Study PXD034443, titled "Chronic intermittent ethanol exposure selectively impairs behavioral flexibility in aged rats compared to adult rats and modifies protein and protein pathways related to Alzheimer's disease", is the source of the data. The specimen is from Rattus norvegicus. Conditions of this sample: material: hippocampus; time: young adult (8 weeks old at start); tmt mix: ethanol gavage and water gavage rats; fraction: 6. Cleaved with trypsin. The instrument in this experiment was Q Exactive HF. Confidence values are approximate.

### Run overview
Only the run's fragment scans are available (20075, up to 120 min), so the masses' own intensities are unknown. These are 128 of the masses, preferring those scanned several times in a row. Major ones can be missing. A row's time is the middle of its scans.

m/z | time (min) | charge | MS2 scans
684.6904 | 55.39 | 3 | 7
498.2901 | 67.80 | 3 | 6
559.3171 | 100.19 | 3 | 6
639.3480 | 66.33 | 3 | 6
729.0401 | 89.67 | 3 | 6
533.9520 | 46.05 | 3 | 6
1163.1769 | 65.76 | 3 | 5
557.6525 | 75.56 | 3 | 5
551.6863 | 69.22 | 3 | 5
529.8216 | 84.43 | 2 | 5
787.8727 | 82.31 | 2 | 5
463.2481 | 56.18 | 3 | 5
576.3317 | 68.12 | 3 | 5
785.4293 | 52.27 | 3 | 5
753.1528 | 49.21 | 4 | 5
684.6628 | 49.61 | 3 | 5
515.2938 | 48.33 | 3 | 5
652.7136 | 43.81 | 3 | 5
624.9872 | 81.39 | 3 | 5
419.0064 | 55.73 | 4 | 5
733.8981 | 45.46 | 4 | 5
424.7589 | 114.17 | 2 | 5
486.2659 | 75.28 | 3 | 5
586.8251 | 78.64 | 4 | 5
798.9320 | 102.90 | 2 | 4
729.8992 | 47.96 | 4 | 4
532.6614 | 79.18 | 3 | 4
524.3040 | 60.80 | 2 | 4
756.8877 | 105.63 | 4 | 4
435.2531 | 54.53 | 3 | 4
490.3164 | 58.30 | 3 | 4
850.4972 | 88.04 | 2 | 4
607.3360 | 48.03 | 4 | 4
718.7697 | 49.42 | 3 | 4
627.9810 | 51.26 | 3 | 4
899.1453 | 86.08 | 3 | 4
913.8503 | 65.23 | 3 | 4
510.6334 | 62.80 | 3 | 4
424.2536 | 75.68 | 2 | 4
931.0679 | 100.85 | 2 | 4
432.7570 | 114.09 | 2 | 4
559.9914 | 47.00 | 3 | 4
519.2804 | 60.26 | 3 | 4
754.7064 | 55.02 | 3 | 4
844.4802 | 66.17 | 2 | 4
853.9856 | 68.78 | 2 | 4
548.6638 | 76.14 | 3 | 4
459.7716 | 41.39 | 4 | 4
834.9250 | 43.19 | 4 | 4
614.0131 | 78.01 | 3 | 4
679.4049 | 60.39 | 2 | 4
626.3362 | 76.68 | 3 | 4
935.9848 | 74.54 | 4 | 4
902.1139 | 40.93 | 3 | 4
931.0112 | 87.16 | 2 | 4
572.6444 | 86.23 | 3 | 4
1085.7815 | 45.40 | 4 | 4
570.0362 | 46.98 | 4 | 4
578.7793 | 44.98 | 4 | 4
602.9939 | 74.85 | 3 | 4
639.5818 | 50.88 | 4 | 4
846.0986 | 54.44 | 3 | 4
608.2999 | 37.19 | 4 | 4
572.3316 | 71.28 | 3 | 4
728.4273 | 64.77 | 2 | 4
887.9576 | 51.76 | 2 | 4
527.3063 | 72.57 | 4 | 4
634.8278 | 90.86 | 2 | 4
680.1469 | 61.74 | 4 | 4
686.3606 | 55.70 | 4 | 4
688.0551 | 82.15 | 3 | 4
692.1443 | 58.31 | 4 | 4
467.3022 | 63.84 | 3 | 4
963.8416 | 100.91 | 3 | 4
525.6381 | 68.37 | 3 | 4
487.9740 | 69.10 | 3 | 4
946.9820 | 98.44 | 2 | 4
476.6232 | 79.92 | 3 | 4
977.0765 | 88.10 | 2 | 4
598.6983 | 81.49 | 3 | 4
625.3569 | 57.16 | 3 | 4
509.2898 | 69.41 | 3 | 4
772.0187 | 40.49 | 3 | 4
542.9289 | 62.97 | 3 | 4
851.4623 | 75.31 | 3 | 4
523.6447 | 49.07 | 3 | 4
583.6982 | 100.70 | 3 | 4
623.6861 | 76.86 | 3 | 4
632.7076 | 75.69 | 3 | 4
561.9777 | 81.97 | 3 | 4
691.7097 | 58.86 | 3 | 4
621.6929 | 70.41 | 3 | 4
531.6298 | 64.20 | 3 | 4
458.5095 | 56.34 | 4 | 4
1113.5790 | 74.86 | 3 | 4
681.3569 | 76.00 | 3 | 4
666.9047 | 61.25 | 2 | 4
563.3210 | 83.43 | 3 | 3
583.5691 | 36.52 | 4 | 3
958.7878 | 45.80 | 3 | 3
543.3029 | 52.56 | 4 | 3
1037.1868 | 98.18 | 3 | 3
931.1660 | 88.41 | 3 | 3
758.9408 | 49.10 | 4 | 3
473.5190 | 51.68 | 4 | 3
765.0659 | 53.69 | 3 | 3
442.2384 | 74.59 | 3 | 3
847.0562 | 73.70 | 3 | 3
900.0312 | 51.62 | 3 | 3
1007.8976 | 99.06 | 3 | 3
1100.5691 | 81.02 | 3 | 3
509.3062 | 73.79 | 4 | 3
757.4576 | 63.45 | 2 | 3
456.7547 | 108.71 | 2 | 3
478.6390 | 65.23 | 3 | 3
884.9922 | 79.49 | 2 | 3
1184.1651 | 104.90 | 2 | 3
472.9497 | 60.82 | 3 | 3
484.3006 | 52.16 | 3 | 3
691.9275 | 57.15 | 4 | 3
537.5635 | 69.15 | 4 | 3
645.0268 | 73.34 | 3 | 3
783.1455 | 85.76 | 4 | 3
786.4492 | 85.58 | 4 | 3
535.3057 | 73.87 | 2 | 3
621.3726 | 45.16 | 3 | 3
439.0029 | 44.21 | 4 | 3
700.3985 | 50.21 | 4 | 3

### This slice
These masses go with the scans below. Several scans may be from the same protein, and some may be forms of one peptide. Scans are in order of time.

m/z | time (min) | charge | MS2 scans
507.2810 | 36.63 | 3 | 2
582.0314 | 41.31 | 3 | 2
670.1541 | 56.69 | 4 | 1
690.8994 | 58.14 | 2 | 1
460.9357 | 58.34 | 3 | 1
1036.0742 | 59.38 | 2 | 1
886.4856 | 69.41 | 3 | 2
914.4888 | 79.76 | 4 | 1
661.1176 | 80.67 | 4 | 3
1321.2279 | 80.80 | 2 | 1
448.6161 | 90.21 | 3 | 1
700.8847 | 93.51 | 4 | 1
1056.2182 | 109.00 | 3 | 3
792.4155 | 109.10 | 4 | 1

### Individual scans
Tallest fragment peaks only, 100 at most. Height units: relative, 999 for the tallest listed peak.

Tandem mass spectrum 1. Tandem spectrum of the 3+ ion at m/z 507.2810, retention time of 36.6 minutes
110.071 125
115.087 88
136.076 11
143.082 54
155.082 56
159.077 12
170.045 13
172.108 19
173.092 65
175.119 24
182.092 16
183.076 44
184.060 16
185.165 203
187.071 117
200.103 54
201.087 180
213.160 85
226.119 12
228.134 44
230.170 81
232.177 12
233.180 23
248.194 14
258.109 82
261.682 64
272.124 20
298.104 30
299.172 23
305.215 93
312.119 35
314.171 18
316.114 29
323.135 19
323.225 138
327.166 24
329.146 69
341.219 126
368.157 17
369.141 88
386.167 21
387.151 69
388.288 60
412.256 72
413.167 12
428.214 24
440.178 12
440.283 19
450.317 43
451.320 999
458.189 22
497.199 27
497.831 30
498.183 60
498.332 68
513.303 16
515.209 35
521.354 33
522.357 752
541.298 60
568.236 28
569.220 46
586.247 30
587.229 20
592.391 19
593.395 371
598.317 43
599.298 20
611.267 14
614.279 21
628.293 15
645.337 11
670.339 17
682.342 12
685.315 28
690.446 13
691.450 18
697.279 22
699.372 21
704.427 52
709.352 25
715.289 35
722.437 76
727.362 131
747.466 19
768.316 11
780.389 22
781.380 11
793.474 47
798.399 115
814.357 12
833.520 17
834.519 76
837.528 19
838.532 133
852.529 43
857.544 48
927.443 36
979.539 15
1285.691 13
Identified fragments: 451.32 y1, 522.36 y2, 261.68 y2^2, 593.40 y3, 722.44 y4, 793.47 y5, 979.54 y7, 213.16 b2, 341.22 b3, 412.26 b4, 541.30 b5, 598.32 b6, 727.36 b7, 798.40 b8, 927.44 b9, 704.43 y4-H2O, 645.34 y10-H2O^2, 709.35 b7-H2O, 780.39 b8-H2O, 781.38 b8-NH3, 185.17 a2, 513.30 a5, 699.37 a7, 115.09 internal AA-CO, 143.08 internal AA, 159.08 internal EG-CO, 172.11 internal QA-CO, 173.09 internal AE-CO, 183.08 internal AE-H2O, 187.07 internal EG, 200.10 internal QA, 201.09 internal AE, 228.13 internal VQ, 258.11 internal AEG, 272.12 internal AEA, 298.10 internal EGE-H2O, 299.17 internal VQA, 316.11 internal EGE, 329.15 internal QAE, 386.17 internal QAEG, 387.15 internal AEGE, 428.21 internal VQAE, 305.22 cleaved tag
Peptide: IVQAEGEAEAAK(+304.21)
Estimated probability: 0.99
Source protein: Prohibitin-2 (Phb2, Q5XIH7)

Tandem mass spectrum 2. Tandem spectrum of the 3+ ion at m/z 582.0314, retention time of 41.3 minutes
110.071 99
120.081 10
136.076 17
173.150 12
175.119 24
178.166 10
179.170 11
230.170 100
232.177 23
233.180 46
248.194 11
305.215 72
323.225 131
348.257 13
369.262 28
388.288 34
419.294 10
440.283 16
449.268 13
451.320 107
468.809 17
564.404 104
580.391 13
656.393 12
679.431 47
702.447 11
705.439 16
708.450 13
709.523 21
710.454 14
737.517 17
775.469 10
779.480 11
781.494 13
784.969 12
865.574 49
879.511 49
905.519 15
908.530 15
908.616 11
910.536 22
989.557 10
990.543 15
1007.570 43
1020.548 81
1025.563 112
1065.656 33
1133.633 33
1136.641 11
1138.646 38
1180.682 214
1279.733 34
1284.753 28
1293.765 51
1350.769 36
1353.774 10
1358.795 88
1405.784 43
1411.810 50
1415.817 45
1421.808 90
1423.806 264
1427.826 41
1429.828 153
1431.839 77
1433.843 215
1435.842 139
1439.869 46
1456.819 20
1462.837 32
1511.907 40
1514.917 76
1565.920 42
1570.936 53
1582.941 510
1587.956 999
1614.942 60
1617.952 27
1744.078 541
Identified fragments: 451.32 y1, 564.40 y2, 679.43 y3, 879.51 y5, 1007.57 y6, 737.52 b1, 369.26 b1^2, 865.57 b2, 468.81 b3^2, 1065.66 b4, 1180.68 b5, 1293.77 b6, 989.56 y6-H2O, 990.54 y6-NH3, 709.52 a1, 908.62 a3, 1744.08 precursor, 305.22 cleaved tag
Peptide: (+304.21)-K(+304.21)QAEDIK(+304.21)
Estimated probability: 0.90
Source protein: calcium/calmodulin-dependent protein kinase (Camk1d, A6JLY7)

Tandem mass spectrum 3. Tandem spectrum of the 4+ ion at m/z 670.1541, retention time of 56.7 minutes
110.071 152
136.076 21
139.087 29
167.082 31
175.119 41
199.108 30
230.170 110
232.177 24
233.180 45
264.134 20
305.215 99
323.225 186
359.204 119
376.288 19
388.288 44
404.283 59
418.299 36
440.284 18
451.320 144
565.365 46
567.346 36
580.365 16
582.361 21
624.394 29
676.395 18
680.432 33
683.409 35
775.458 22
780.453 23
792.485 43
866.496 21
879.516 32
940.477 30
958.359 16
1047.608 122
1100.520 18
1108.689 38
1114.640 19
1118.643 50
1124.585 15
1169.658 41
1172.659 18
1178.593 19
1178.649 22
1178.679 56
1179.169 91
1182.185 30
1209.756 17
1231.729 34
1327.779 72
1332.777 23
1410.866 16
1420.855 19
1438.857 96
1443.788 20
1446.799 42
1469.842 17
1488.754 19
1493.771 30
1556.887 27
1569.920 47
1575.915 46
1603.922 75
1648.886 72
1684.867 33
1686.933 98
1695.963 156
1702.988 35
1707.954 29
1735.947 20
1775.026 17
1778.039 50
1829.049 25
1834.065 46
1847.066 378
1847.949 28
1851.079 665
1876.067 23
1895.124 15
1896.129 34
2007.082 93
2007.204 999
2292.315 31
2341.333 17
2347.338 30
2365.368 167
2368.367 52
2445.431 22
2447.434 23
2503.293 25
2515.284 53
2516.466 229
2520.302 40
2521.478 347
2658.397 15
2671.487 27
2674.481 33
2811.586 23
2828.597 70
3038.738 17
Identified fragments: 451.32 y1, 582.36 y2, 683.41 y3, 1569.92 y8, 418.30 b1, 1108.69 b4, 1896.13 b8, 305.22 cleaved tag
Peptide: (+304.21)-IK(+304.21)EEPK(+304.21)EEVTMK(+304.21)
Estimated probability: 0.90
Source protein: Polymerase (RNA) III (DNA directed) polypeptide D (Polr3d, F7EKD9)

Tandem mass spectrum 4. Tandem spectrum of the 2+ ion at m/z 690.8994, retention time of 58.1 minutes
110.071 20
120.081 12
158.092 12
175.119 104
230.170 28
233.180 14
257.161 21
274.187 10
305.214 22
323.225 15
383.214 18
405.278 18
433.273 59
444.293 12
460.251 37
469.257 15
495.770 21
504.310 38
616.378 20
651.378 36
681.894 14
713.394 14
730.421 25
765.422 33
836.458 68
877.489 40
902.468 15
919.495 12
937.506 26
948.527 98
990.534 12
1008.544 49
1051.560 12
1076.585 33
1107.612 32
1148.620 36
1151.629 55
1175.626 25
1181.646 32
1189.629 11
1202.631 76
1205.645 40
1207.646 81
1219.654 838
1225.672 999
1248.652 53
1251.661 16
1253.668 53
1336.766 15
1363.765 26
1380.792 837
Identified fragments: 175.12 y1, 274.19 y2, 444.29 y4, 616.38 y6, 730.42 y7, 877.49 y8, 948.53 y9, 433.27 b1, 504.31 b2, 651.38 b3, 765.42 b4, 836.46 b5, 937.51 b6, 1008.54 b7, 1107.61 b8, 158.09 y1-NH3, 257.16 y2-NH3, 713.39 y7-NH3, 919.50 b6-H2O, 990.53 b7-H2O, 405.28 a1, 681.89 precursor-H2O^2, 1380.79 precursor, 120.08 imm. F, 305.21 cleaved tag
Peptide: (+304.21)-QAFNATAVVR
Estimated probability: 0.99
Source protein: calcium/calmodulin-dependent protein kinase (Camk1d, A6JLY7)

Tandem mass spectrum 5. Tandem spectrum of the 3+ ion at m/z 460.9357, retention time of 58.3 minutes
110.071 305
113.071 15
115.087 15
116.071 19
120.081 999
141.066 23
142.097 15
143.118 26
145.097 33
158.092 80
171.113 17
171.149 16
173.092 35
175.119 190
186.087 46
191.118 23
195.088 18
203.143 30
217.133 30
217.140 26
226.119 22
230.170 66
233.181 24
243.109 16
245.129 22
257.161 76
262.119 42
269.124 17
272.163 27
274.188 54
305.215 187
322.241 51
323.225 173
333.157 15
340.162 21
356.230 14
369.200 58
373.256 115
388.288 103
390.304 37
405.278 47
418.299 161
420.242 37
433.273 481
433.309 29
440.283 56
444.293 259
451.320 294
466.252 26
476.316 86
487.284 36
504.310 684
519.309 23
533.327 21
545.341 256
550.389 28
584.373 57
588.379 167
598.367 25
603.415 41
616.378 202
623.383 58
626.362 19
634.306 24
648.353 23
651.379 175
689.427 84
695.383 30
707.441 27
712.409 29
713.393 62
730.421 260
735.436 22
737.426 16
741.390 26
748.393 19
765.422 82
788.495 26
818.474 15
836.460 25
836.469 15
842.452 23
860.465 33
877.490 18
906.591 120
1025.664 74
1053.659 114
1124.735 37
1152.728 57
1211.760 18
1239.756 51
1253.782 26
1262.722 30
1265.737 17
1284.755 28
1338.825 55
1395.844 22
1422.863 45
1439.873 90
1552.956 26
The same neutral mass as scan 4, in a different charge state and at about the same time. Recurring here: scan 4's b4, b5, y1, y2, y4, y6, y7 and y8.
Identified fragments: 175.12 y1, 274.19 y2, 373.26 y3, 444.29 y4, 545.34 y5, 616.38 y6, 730.42 y7, 877.49 y8, 433.27 b1, 504.31 b2, 651.38 b3, 765.42 b4, 836.46 b5, 158.09 y1-NH3, 257.16 y2-NH3, 356.23 y3-NH3, 598.37 y6-H2O, 712.41 y7-H2O, 713.39 y7-NH3, 860.47 y8-NH3, 466.25 y9-NH3^2, 487.28 b2-NH3, 748.39 b4-NH3, 405.28 a1, 476.32 a2, 623.38 a3, 737.43 a4, 143.12 internal AV-CO, 145.10 internal AT-CO, 171.11 internal AV, 173.09 internal AT, 186.09 internal NA, 262.12 internal FN, 272.16 internal TAV, 333.16 internal AFN, 120.08 imm. F, 305.22 cleaved tag
Peptide: (+304.21)-QAFNATAVVR
Estimated probability: 0.99
Source protein: calcium/calmodulin-dependent protein kinase (Camk1d, A6JLY7)

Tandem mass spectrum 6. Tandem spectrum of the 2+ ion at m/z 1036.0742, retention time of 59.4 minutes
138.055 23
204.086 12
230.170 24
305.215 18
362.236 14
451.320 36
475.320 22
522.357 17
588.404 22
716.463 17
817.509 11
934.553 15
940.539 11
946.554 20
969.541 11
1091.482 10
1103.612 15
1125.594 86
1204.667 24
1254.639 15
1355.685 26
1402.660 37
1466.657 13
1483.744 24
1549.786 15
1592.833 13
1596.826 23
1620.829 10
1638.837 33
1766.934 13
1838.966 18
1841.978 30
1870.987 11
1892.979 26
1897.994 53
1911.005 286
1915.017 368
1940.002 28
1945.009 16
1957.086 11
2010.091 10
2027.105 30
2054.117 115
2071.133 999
Identified fragments: 451.32 y1, 522.36 y2, 1103.61 y7, 1254.64 y8, 1355.69 y9, 1483.74 y10, 1596.83 y11, 362.24 b1, 475.32 b2, 588.40 b3, 716.46 b4, 817.51 b5, 1549.79 b11, 1620.83 b12, 1592.83 a12, 2071.13 precursor, 305.22 cleaved tag
Peptide: (+304.21)-GLLQTEPQNNQAK(+304.21) plus a sodium ion in place of a proton (+21.982 Da), site not determined
Estimated probability: 0.40
Source protein: Mitochondrial fission 1 protein (Fis1, P84817), if the peptide is right

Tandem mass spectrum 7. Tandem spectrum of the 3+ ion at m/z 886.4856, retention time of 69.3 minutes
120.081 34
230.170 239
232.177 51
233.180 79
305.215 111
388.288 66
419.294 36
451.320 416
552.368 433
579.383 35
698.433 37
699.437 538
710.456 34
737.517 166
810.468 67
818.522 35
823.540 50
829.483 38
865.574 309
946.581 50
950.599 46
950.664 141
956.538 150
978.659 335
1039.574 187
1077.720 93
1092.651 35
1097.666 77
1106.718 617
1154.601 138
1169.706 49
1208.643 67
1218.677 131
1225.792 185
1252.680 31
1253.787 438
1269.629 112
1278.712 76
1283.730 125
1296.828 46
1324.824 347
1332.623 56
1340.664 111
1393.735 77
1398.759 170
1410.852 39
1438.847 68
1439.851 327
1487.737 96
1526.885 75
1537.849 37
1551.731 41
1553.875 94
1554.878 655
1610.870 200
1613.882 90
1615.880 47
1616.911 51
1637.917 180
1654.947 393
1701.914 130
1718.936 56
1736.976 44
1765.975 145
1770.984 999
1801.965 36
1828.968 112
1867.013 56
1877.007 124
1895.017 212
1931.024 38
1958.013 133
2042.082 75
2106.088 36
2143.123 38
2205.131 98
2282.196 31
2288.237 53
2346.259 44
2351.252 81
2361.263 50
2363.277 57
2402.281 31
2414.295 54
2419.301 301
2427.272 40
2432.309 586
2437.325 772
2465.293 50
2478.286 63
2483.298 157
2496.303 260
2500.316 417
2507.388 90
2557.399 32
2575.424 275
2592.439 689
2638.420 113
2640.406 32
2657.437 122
Identified fragments: 451.32 y1, 552.37 y2, 699.44 y3, 956.54 y5, 1551.73 y10, 737.52 b1, 865.57 b2, 978.66 b3, 1106.72 b4, 1253.79 b5, 1324.82 b6, 1439.85 b7, 1554.88 b8, 1701.91 b9, 2106.09 b12, 810.47 y4-H2O, 1039.57 y6-CH4SO, 1154.60 y7-CH4SO, 1269.63 y8-CH4SO, 1340.66 y9-CH4SO, 1487.74 y10-CH4SO, 1537.85 b8-NH3, 1637.92 b9-CH4SO, 1765.98 b10-CH4SO, 1895.02 b11-CH4SO, 2042.08 b12-CH4SO, 2143.12 b13-CH4SO, 950.66 a3, 1225.79 a5, 1296.83 a6, 1526.89 a8, 2657.44 precursor, 120.08 imm. F, 305.22 cleaved tag
Peptide: (+304.21)-K(+304.21)QIQFADDM(+15.99)QEFTK(+304.21)
Estimated probability: 0.99
Source protein: Adenosylhomocysteinase-like 1 (Ahcyl1, A0A8L2UQN5)

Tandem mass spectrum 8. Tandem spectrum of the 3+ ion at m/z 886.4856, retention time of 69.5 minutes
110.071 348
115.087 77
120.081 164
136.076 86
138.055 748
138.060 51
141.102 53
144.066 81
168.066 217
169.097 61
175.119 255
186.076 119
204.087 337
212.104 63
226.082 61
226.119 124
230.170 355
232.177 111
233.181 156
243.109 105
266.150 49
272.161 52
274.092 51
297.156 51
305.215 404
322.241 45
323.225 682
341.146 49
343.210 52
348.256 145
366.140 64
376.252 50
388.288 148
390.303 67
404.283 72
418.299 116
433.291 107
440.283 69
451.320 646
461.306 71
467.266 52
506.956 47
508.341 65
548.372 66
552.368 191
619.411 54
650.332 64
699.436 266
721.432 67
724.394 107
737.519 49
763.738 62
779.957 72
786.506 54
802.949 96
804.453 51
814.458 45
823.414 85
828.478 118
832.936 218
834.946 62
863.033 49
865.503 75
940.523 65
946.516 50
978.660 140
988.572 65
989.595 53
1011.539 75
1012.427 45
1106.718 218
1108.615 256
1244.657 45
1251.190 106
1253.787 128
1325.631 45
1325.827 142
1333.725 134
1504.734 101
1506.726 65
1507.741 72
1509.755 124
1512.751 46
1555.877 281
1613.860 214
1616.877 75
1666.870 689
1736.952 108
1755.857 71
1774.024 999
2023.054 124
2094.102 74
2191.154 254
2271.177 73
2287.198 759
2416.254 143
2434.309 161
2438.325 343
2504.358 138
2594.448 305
The same precursor as scan 7 and at about the same time. Recurring here: scan 7's b1, b3, b4, b5, y1, y2 and y3.
Identified fragments: 451.32 y1, 552.37 y2, 699.44 y3, 828.48 y4, 737.52 b1, 433.29 b2^2, 978.66 b3, 1106.72 b4, 1253.79 b5, 120.08 imm. F, 305.22 cleaved tag
Peptide: (+304.21)-K(+304.21)QIQFADDM(+15.99)QEFTK(+304.21)
Estimated probability: 0.90
Source protein: Adenosylhomocysteinase-like 1 (Ahcyl1, A0A8L2UQN5)

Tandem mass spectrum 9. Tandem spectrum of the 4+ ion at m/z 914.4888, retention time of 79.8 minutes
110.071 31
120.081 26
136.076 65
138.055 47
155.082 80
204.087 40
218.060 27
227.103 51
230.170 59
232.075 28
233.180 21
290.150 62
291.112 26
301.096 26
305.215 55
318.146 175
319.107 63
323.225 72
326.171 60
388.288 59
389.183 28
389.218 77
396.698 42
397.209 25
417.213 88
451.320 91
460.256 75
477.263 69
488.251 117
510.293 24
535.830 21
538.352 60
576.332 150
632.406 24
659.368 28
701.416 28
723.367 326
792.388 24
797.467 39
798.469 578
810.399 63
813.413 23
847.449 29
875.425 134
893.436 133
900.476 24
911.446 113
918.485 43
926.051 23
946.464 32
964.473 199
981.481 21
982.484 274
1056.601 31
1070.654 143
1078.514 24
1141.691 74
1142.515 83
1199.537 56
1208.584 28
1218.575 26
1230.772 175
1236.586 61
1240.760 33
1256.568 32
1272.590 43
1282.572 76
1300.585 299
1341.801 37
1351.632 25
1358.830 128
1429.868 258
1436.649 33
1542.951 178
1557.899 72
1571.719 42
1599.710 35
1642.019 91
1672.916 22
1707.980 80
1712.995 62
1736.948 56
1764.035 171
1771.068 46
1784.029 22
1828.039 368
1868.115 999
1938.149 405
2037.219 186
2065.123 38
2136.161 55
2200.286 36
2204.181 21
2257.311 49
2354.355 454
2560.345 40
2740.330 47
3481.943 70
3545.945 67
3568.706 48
Identified fragments: 451.32 y1, 538.35 y2, 701.42 y3, 798.47 y4, 1230.77 y5, 1358.83 y6, 1429.87 y7, 1542.95 y8, 1642.02 y9, 1771.07 y10, 1868.12 y11, 477.26 b2, 576.33 b3, 723.37 b4, 810.40 b5, 911.45 b6, 982.48 b7, 1142.52 b8, 1199.54 b9, 1300.59 b10, 1341.80 y6-NH3, 926.05 y11-NH3^2, 659.37 b4-CH4SO, 792.39 b5-H2O, 847.45 b6-CH4SO, 893.44 b6-H2O, 918.49 b7-CH4SO, 964.47 b7-H2O, 1078.51 b8-CH4SO, 1236.59 b10-CH4SO, 1282.57 b10-H2O, 1436.65 b12-H2O, 1599.71 b13-H2O, 1272.59 a10, 155.08 internal PG, 218.06 internal C(+57.02)G, 227.10 internal PE, 232.08 internal AC(+57.02), 301.10 internal C(+57.02)GT-H2O, 318.15 internal PGY, 319.11 internal C(+57.02)GT, 326.17 internal PEV, 397.21 internal VAPE, 417.21 internal PGYV, 488.25 internal PGYVA, 510.29 internal PEVLA, 632.41 internal AQK(+304.21), 136.08 imm. Y, 305.22 cleaved tag
Peptide: (+304.21)-GDVM(+15.99)STAC(+57.02)GTPGYVAPEVLAQK(+304.21)PYSK(+304.21)
Estimated probability: 0.99
Source protein: calcium/calmodulin-dependent protein kinase (Camk1d, A6JLY7)

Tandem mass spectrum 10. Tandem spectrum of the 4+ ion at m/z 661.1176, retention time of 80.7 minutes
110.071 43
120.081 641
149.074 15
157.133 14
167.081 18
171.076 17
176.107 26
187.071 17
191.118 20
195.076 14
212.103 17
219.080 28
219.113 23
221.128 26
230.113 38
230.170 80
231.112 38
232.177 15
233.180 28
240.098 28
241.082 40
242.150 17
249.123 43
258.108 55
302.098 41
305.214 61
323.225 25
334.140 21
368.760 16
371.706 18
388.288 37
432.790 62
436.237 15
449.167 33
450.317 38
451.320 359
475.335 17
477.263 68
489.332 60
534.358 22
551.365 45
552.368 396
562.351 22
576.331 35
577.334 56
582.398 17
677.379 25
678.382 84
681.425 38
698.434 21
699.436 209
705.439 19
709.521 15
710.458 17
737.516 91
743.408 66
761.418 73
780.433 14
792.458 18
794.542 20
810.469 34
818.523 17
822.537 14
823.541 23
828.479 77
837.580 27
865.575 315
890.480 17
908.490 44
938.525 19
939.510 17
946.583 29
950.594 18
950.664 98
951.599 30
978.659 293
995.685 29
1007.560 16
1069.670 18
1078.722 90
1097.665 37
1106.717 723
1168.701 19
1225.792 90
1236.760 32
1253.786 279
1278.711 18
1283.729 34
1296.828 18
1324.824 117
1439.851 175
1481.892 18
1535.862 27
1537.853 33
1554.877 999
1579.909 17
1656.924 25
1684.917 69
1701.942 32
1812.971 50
Relative to scan 7, this peptide measures about 15.99 Da lighter. The peaks in common include scan 7's b4, b5, b6, b7, b8, y1, y2 and y3.
Identified fragments: 451.32 y1, 552.37 y2, 699.44 y3, 828.48 y4, 737.52 b1, 865.58 b2, 978.66 b3, 1106.72 b4, 1253.79 b5, 1324.82 b6, 1439.85 b7, 1554.88 b8, 534.36 y2-H2O, 681.43 y3-H2O, 810.47 y4-H2O, 938.53 y5-H2O, 939.51 y5-NH3, 1236.76 b5-NH3, 1537.85 b8-NH3, 709.52 a1, 837.58 a2, 950.66 a3, 1078.72 a4, 1225.79 a5, 1296.83 a6, 187.07 internal AD, 191.12 internal FA-CO, 219.11 internal FA, 221.13 internal FT-CO, 230.11 internal QE-CO, 231.11 internal FT-H2O, 240.10 internal QE-H2O, 242.15 internal QI, 249.12 internal FT, 258.11 internal QE, 302.10 internal ADD, 334.14 internal FAD, 449.17 internal FADD, 120.08 imm. F, 305.21 cleaved tag
Peptide: (+304.21)-K(+304.21)QIQFADDMQEFTK(+304.21)
Estimated probability: 0.99
Source protein: Adenosylhomocysteinase-like 1 (Ahcyl1, A0A8L2UQN5)

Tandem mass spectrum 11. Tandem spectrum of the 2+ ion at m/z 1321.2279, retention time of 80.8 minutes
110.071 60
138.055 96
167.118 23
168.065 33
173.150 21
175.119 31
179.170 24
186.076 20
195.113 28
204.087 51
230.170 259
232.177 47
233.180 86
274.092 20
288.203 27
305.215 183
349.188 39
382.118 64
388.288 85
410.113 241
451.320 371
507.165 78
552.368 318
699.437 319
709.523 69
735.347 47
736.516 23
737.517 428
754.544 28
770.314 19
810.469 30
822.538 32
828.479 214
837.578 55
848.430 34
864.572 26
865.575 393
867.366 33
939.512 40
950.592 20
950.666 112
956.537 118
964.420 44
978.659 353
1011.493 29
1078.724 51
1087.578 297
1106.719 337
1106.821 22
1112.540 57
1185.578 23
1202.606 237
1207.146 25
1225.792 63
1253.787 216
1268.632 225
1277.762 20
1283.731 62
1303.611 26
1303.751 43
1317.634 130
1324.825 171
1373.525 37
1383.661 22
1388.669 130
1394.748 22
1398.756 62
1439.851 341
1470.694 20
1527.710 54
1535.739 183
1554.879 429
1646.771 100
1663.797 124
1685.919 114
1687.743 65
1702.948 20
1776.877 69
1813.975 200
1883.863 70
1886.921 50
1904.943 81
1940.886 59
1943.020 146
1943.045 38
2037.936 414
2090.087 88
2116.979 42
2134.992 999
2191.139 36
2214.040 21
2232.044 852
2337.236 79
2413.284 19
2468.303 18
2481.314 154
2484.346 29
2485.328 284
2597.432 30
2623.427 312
The same neutral mass as scan 10, in a different charge state and at about the same time. Shared peaks include scan 10's b5, b6, b7, b8, y1, y2, y3 and y4.
Identified fragments: 451.32 y1, 552.37 y2, 699.44 y3, 828.48 y4, 956.54 y5, 1087.58 y6, 1202.61 y7, 1317.63 y8, 1388.67 y9, 1535.74 y10, 1663.80 y11, 1776.88 y12, 1904.94 y13, 737.52 b1, 865.58 b2, 978.66 b3, 1106.72 b4, 1253.79 b5, 1324.83 b6, 1439.85 b7, 1554.88 b8, 1685.92 b9, 1813.98 b10, 1943.02 b11, 2090.09 b12, 2191.14 b13, 810.47 y4-H2O, 939.51 y5-NH3, 1185.58 y7-NH3, 1646.77 y11-NH3, 1886.92 y13-H2O, 709.52 a1, 837.58 a2, 950.67 a3, 1078.72 a4, 1225.79 a5, 305.22 cleaved tag
Peptide: (+304.21)-K(+304.21)QIQFADDMQEFTK(+304.21)
Estimated probability: 0.99
Source protein: Adenosylhomocysteinase-like 1 (Ahcyl1, A0A8L2UQN5)

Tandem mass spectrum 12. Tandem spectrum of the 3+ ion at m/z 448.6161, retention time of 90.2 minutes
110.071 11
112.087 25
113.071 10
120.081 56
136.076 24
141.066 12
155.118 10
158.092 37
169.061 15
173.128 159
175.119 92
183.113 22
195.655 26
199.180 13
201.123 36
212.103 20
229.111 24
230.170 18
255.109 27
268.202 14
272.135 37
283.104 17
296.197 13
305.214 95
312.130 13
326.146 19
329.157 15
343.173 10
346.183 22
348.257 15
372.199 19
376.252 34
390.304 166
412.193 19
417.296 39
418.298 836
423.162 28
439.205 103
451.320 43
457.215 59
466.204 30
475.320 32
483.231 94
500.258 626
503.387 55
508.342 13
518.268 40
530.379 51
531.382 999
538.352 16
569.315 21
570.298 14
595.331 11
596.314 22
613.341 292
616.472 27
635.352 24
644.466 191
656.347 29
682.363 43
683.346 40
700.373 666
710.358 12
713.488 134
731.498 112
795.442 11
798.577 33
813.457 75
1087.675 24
Identified fragments: 175.12 y1, 346.18 y3, 500.26 y5, 613.34 y6, 700.37 y7, 813.46 y8, 418.30 b1, 531.38 b2, 644.47 b3, 731.50 b4, 158.09 y1-NH3, 272.14 y2-NH3, 329.16 y3-NH3, 412.19 y4-NH3, 483.23 y5-NH3, 595.33 y6-H2O, 596.31 y6-NH3, 682.36 y7-H2O, 683.35 y7-NH3, 795.44 y8-H2O, 713.49 b4-H2O, 390.30 a1, 503.39 a2, 616.47 a3, 113.07 internal T(-18.01)G-CO, 141.07 internal T(-18.01)G, 173.13 internal IS-CO, 183.11 internal IS-H2O, 201.12 internal IS, 212.10 internal AT(-18.01)G, 255.11 internal T(-18.01)GN, 326.15 internal AT(-18.01)GN, 112.09 imm. R-NH3, 305.21 cleaved tag
Peptide: (+304.21)-ILISLAT(-18.01)GNR
Estimated probability: 0.90
Source protein: Annexin A6 (Anxa6, P48037)

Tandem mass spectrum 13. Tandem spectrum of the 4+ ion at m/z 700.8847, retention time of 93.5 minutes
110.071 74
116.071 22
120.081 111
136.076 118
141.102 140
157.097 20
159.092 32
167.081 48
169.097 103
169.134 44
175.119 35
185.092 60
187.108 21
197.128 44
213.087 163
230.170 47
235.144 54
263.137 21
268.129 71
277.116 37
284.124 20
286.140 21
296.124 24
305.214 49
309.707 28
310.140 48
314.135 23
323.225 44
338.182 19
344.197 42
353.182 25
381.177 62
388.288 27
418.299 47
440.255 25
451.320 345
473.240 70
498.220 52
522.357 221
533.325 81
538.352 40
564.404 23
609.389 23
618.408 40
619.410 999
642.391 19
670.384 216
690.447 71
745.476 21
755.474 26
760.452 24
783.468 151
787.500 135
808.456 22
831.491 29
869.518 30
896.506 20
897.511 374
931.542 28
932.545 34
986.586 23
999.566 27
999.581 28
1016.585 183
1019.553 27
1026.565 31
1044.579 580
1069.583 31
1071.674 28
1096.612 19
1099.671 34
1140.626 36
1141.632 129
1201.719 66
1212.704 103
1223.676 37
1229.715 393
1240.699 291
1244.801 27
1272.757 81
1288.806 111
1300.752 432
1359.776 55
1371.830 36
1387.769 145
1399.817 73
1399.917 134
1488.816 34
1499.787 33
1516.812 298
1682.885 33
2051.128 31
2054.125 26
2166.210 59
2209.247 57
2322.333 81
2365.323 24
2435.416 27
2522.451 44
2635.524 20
Identified fragments: 451.32 y1, 522.36 y2, 619.41 y3, 690.45 y4, 787.50 y5, 999.58 y7, 418.30 b1, 533.33 b2, 670.38 b3, 783.47 b4, 897.51 b5, 1044.58 b6, 1141.63 b7, 1240.70 b8, 1387.77 b9, 1516.81 b10, 440.26 b5-H2O^2, 1026.57 b6-H2O, 1223.68 b8-NH3, 1499.79 b10-NH3, 1682.89 b12-H2O, 642.39 a3, 755.47 a4, 869.52 a5, 1016.59 a6, 1212.70 a8, 1359.78 a9, 1488.82 a10, 141.10 internal PA-CO, 157.10 internal PS-CO, 167.08 internal PS-H2O, 169.10 internal PA, 169.13 internal PV-CO, 185.09 internal PS, 197.13 internal PV, 213.09 internal PD, 268.13 internal PST-H2O, 277.12 internal FE, 284.12 internal DPA, 286.14 internal PST, 296.12 internal EPS-H2O, 310.14 internal PDP, 314.14 internal EPS, 344.20 internal FPV, 381.18 internal PDPA, 473.24 internal PVFE, 498.22 internal PSTPD, 110.07 imm. H, 120.08 imm. F, 305.21 cleaved tag
Peptide: (+304.21)-LDHINFPVFEPSTPDPAPAK(+304.21)
Estimated probability: 0.99
Source protein: Nonsense-mediated mRNA decay factor SMG8 (Smg8, D3ZQ80)

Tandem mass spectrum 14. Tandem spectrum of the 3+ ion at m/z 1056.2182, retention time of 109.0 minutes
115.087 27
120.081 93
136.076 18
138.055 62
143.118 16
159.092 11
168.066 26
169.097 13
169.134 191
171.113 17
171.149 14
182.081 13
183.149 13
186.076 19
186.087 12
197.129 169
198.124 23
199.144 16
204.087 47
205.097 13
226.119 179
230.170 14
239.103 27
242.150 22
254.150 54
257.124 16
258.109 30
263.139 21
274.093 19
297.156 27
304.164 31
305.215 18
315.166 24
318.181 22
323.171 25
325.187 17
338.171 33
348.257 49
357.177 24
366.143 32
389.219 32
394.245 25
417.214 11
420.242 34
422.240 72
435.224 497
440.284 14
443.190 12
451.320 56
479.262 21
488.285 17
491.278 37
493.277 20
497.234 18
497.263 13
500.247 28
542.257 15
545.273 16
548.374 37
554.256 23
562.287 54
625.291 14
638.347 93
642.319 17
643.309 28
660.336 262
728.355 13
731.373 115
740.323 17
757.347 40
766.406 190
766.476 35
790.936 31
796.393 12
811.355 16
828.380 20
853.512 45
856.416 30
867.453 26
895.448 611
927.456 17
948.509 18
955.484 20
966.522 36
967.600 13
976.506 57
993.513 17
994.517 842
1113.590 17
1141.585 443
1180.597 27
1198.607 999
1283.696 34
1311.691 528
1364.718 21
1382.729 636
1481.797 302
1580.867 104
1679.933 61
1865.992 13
Identified fragments: 182.08 y1, 239.10 y2, 338.17 y3, 435.22 y4, 660.34 y6, 731.37 y7, 420.24 b1, 491.28 b2, 638.35 b3, 766.41 b4, 895.45 b5, 994.52 b6, 1141.59 b7, 1198.61 b8, 1311.69 b9, 1382.73 b10, 1481.80 b11, 1580.87 b12, 1679.93 b13, 1865.99 b15, 417.21 y4-H2O, 643.31 y6-NH3, 976.51 b6-H2O, 1180.60 b8-H2O, 1364.72 b10-H2O, 867.45 a5, 966.52 a6, 1113.59 a7, 1283.70 a9, 143.12 internal GL-CO, 169.10 internal AP, 169.13 internal PV-CO, 171.11 internal GL, 171.15 internal VV-CO, 186.09 internal GQ, 197.13 internal PV, 198.12 internal PQ-CO, 199.14 internal VV, 205.10 internal FG, 226.12 internal PQ, 242.15 internal GLA, 254.15 internal PVG, 257.12 internal AGQ, 258.11 internal QE, 297.16 internal APQ, 304.16 internal VFG, 315.17 internal SNI, 318.18 internal FGL, 323.17 internal PQP, 325.19 internal QPV, 357.18 internal QEV, 389.22 internal FGLA, 422.24 internal PQPV, 479.26 internal PQPVG, 120.08 imm. F, 136.08 imm. Y, 305.22 cleaved tag
Peptide: (+304.21)-DAFQEVFGLAVVVGEAGQSNIAPQPVGY
Estimated probability: 0.99
Source protein: Protein PRRC1 (Prrc1, Q3T1I4)

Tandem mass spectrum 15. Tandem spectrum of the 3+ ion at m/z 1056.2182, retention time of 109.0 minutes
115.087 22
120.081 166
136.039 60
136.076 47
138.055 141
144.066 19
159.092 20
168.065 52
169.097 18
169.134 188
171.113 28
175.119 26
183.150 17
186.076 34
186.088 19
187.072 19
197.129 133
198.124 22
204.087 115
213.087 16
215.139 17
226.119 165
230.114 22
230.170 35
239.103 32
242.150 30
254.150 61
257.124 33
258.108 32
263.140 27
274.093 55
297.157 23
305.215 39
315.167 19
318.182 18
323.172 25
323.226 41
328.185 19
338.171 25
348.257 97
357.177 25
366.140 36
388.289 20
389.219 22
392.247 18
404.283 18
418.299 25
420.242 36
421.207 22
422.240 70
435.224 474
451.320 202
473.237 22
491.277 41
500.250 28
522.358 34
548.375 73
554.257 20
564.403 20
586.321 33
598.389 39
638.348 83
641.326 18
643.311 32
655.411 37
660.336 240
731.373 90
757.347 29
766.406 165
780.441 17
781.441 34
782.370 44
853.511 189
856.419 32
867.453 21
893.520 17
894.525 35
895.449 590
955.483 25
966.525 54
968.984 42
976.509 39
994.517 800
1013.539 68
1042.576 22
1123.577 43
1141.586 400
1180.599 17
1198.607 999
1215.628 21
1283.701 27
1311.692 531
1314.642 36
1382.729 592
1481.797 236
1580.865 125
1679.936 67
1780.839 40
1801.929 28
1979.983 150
Same precursor as scan 14 and at about the same time. The peaks in common include that scan's b11, b12, b13, y2, y3, y4, y6 and y7.
Identified fragments: 239.10 y2, 338.17 y3, 435.22 y4, 660.34 y6, 731.37 y7, 420.24 b1, 491.28 b2, 638.35 b3, 766.41 b4, 895.45 b5, 994.52 b6, 1141.59 b7, 1198.61 b8, 1311.69 b9, 1382.73 b10, 1481.80 b11, 1580.87 b12, 1679.94 b13, 643.31 y6-NH3, 976.51 b6-H2O, 1123.58 b7-H2O, 1180.60 b8-H2O, 392.25 a1, 867.45 a5, 966.53 a6, 1283.70 a9, 169.10 internal AP, 169.13 internal PV-CO, 171.11 internal GL, 186.09 internal GQ, 187.07 internal GE, 197.13 internal PV, 198.12 internal PQ-CO, 226.12 internal PQ, 230.11 internal QE-CO, 242.15 internal GLA, 254.15 internal PVG, 257.12 internal AGQ, 258.11 internal QE, 297.16 internal APQ, 315.17 internal SNI, 318.18 internal FGL, 323.17 internal PQP, 357.18 internal QEV, 389.22 internal FGLA, 422.24 internal PQPV, 120.08 imm. F, 136.08 imm. Y, 305.22 cleaved tag
Peptide: (+304.21)-DAFQEVFGLAVVVGEAGQSNIAPQPVGY
Estimated probability: 0.99
Source protein: Protein PRRC1 (Prrc1, Q3T1I4)

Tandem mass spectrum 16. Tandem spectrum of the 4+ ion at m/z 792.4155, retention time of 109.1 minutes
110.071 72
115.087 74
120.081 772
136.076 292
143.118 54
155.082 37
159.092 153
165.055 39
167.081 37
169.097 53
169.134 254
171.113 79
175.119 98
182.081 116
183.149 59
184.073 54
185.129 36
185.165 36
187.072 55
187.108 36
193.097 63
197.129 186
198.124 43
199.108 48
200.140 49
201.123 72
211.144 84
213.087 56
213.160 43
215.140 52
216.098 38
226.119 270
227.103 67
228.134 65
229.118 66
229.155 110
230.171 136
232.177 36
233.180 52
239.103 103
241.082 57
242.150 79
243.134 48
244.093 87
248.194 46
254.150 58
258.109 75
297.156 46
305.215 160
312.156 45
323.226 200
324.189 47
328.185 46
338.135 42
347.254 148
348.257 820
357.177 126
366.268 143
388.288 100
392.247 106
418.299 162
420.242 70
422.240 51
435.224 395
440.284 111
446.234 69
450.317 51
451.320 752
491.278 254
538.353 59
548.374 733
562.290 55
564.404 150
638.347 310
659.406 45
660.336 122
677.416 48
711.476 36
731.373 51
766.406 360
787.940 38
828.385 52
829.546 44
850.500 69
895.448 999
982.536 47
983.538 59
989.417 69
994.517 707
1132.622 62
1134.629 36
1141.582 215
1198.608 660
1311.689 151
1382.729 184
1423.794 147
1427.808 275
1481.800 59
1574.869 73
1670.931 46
The same neutral mass as scan 14, in a different charge state and at about the same time. Recurring here: that scan's b9, b10, b11, y1, y2, y4, y6 and y7.
Identified fragments: 182.08 y1, 239.10 y2, 435.22 y4, 660.34 y6, 731.37 y7, 420.24 b1, 491.28 b2, 638.35 b3, 766.41 b4, 895.45 b5, 994.52 b6, 1141.58 b7, 1198.61 b8, 1311.69 b9, 1382.73 b10, 1481.80 b11, 392.25 a1, 143.12 internal GL-CO, 169.10 internal AP, 169.13 internal PV-CO, 171.11 internal GL, 185.13 internal LA, 187.07 internal GE, 197.13 internal PV, 198.12 internal PQ-CO, 200.14 internal NI-CO, 201.12 internal EV-CO, 216.10 internal QS, 226.12 internal PQ, 228.13 internal NI, 229.12 internal EV, 242.15 internal GLA, 254.15 internal PVG, 258.11 internal QE, 297.16 internal APQ, 357.18 internal QEV, 422.24 internal PQPV, 120.08 imm. F, 136.08 imm. Y, 305.22 cleaved tag
Peptide: (+304.21)-DAFQEVFGLAVVVGEAGQSNIAPQPVGY
Estimated probability: 0.99
Source protein: Protein PRRC1 (Prrc1, Q3T1I4)

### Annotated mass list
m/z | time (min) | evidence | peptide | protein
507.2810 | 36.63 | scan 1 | IVQAEGEAEAAK(+304.21) | Phb2
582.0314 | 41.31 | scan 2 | (+304.21)-K(+304.21)QAEDIK(+304.21) | Camk1d
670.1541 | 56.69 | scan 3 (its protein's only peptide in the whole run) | (+304.21)-IK(+304.21)EEPK(+304.21)EEVTMK(+304.21) | Polr3d (rests on one peptide)
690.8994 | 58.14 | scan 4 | (+304.21)-QAFNATAVVR | Camk1d
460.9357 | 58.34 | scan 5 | (+304.21)-QAFNATAVVR | Camk1d
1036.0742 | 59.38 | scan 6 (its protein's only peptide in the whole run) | (+304.21)-GLLQTEPQNNQAK(+304.21), carrying a sodium ion in place of a proton (+21.982 Da) at an undetermined site (only a guess) | Fis1, if the peptide is right (rests on one peptide)
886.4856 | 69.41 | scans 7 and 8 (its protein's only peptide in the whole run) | (+304.21)-K(+304.21)QIQFADDM(+15.99)QEFTK(+304.21) | Ahcyl1 (rests on one peptide)
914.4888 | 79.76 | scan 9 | (+304.21)-GDVM(+15.99)STAC(+57.02)GTPGYVAPEVLAQK(+304.21)PYSK(+304.21) | Camk1d
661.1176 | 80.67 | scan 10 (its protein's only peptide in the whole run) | (+304.21)-K(+304.21)QIQFADDMQEFTK(+304.21) | Ahcyl1 (rests on one peptide)
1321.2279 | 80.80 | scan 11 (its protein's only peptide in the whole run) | (+304.21)-K(+304.21)QIQFADDMQEFTK(+304.21) | Ahcyl1 (rests on one peptide)
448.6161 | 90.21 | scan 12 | (+304.21)-ILISLAT(-18.01)GNR | Anxa6
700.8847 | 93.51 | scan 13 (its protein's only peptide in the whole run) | (+304.21)-LDHINFPVFEPSTPDPAPAK(+304.21) | Smg8 (rests on one peptide)
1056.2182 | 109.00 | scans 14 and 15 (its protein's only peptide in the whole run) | (+304.21)-DAFQEVFGLAVVVGEAGQSNIAPQPVGY | Prrc1 (rests on one peptide)
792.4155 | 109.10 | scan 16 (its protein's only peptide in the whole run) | (+304.21)-DAFQEVFGLAVVVGEAGQSNIAPQPVGY | Prrc1 (rests on one peptide)

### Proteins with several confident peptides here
- Scans 2, 4, 5 and 9: 3 peptides of calcium/calmodulin-dependent protein kinase (Camk1d, A6JLY7). These scans cover residues 14-20, 175-200 and 308-317 of its 385 residues.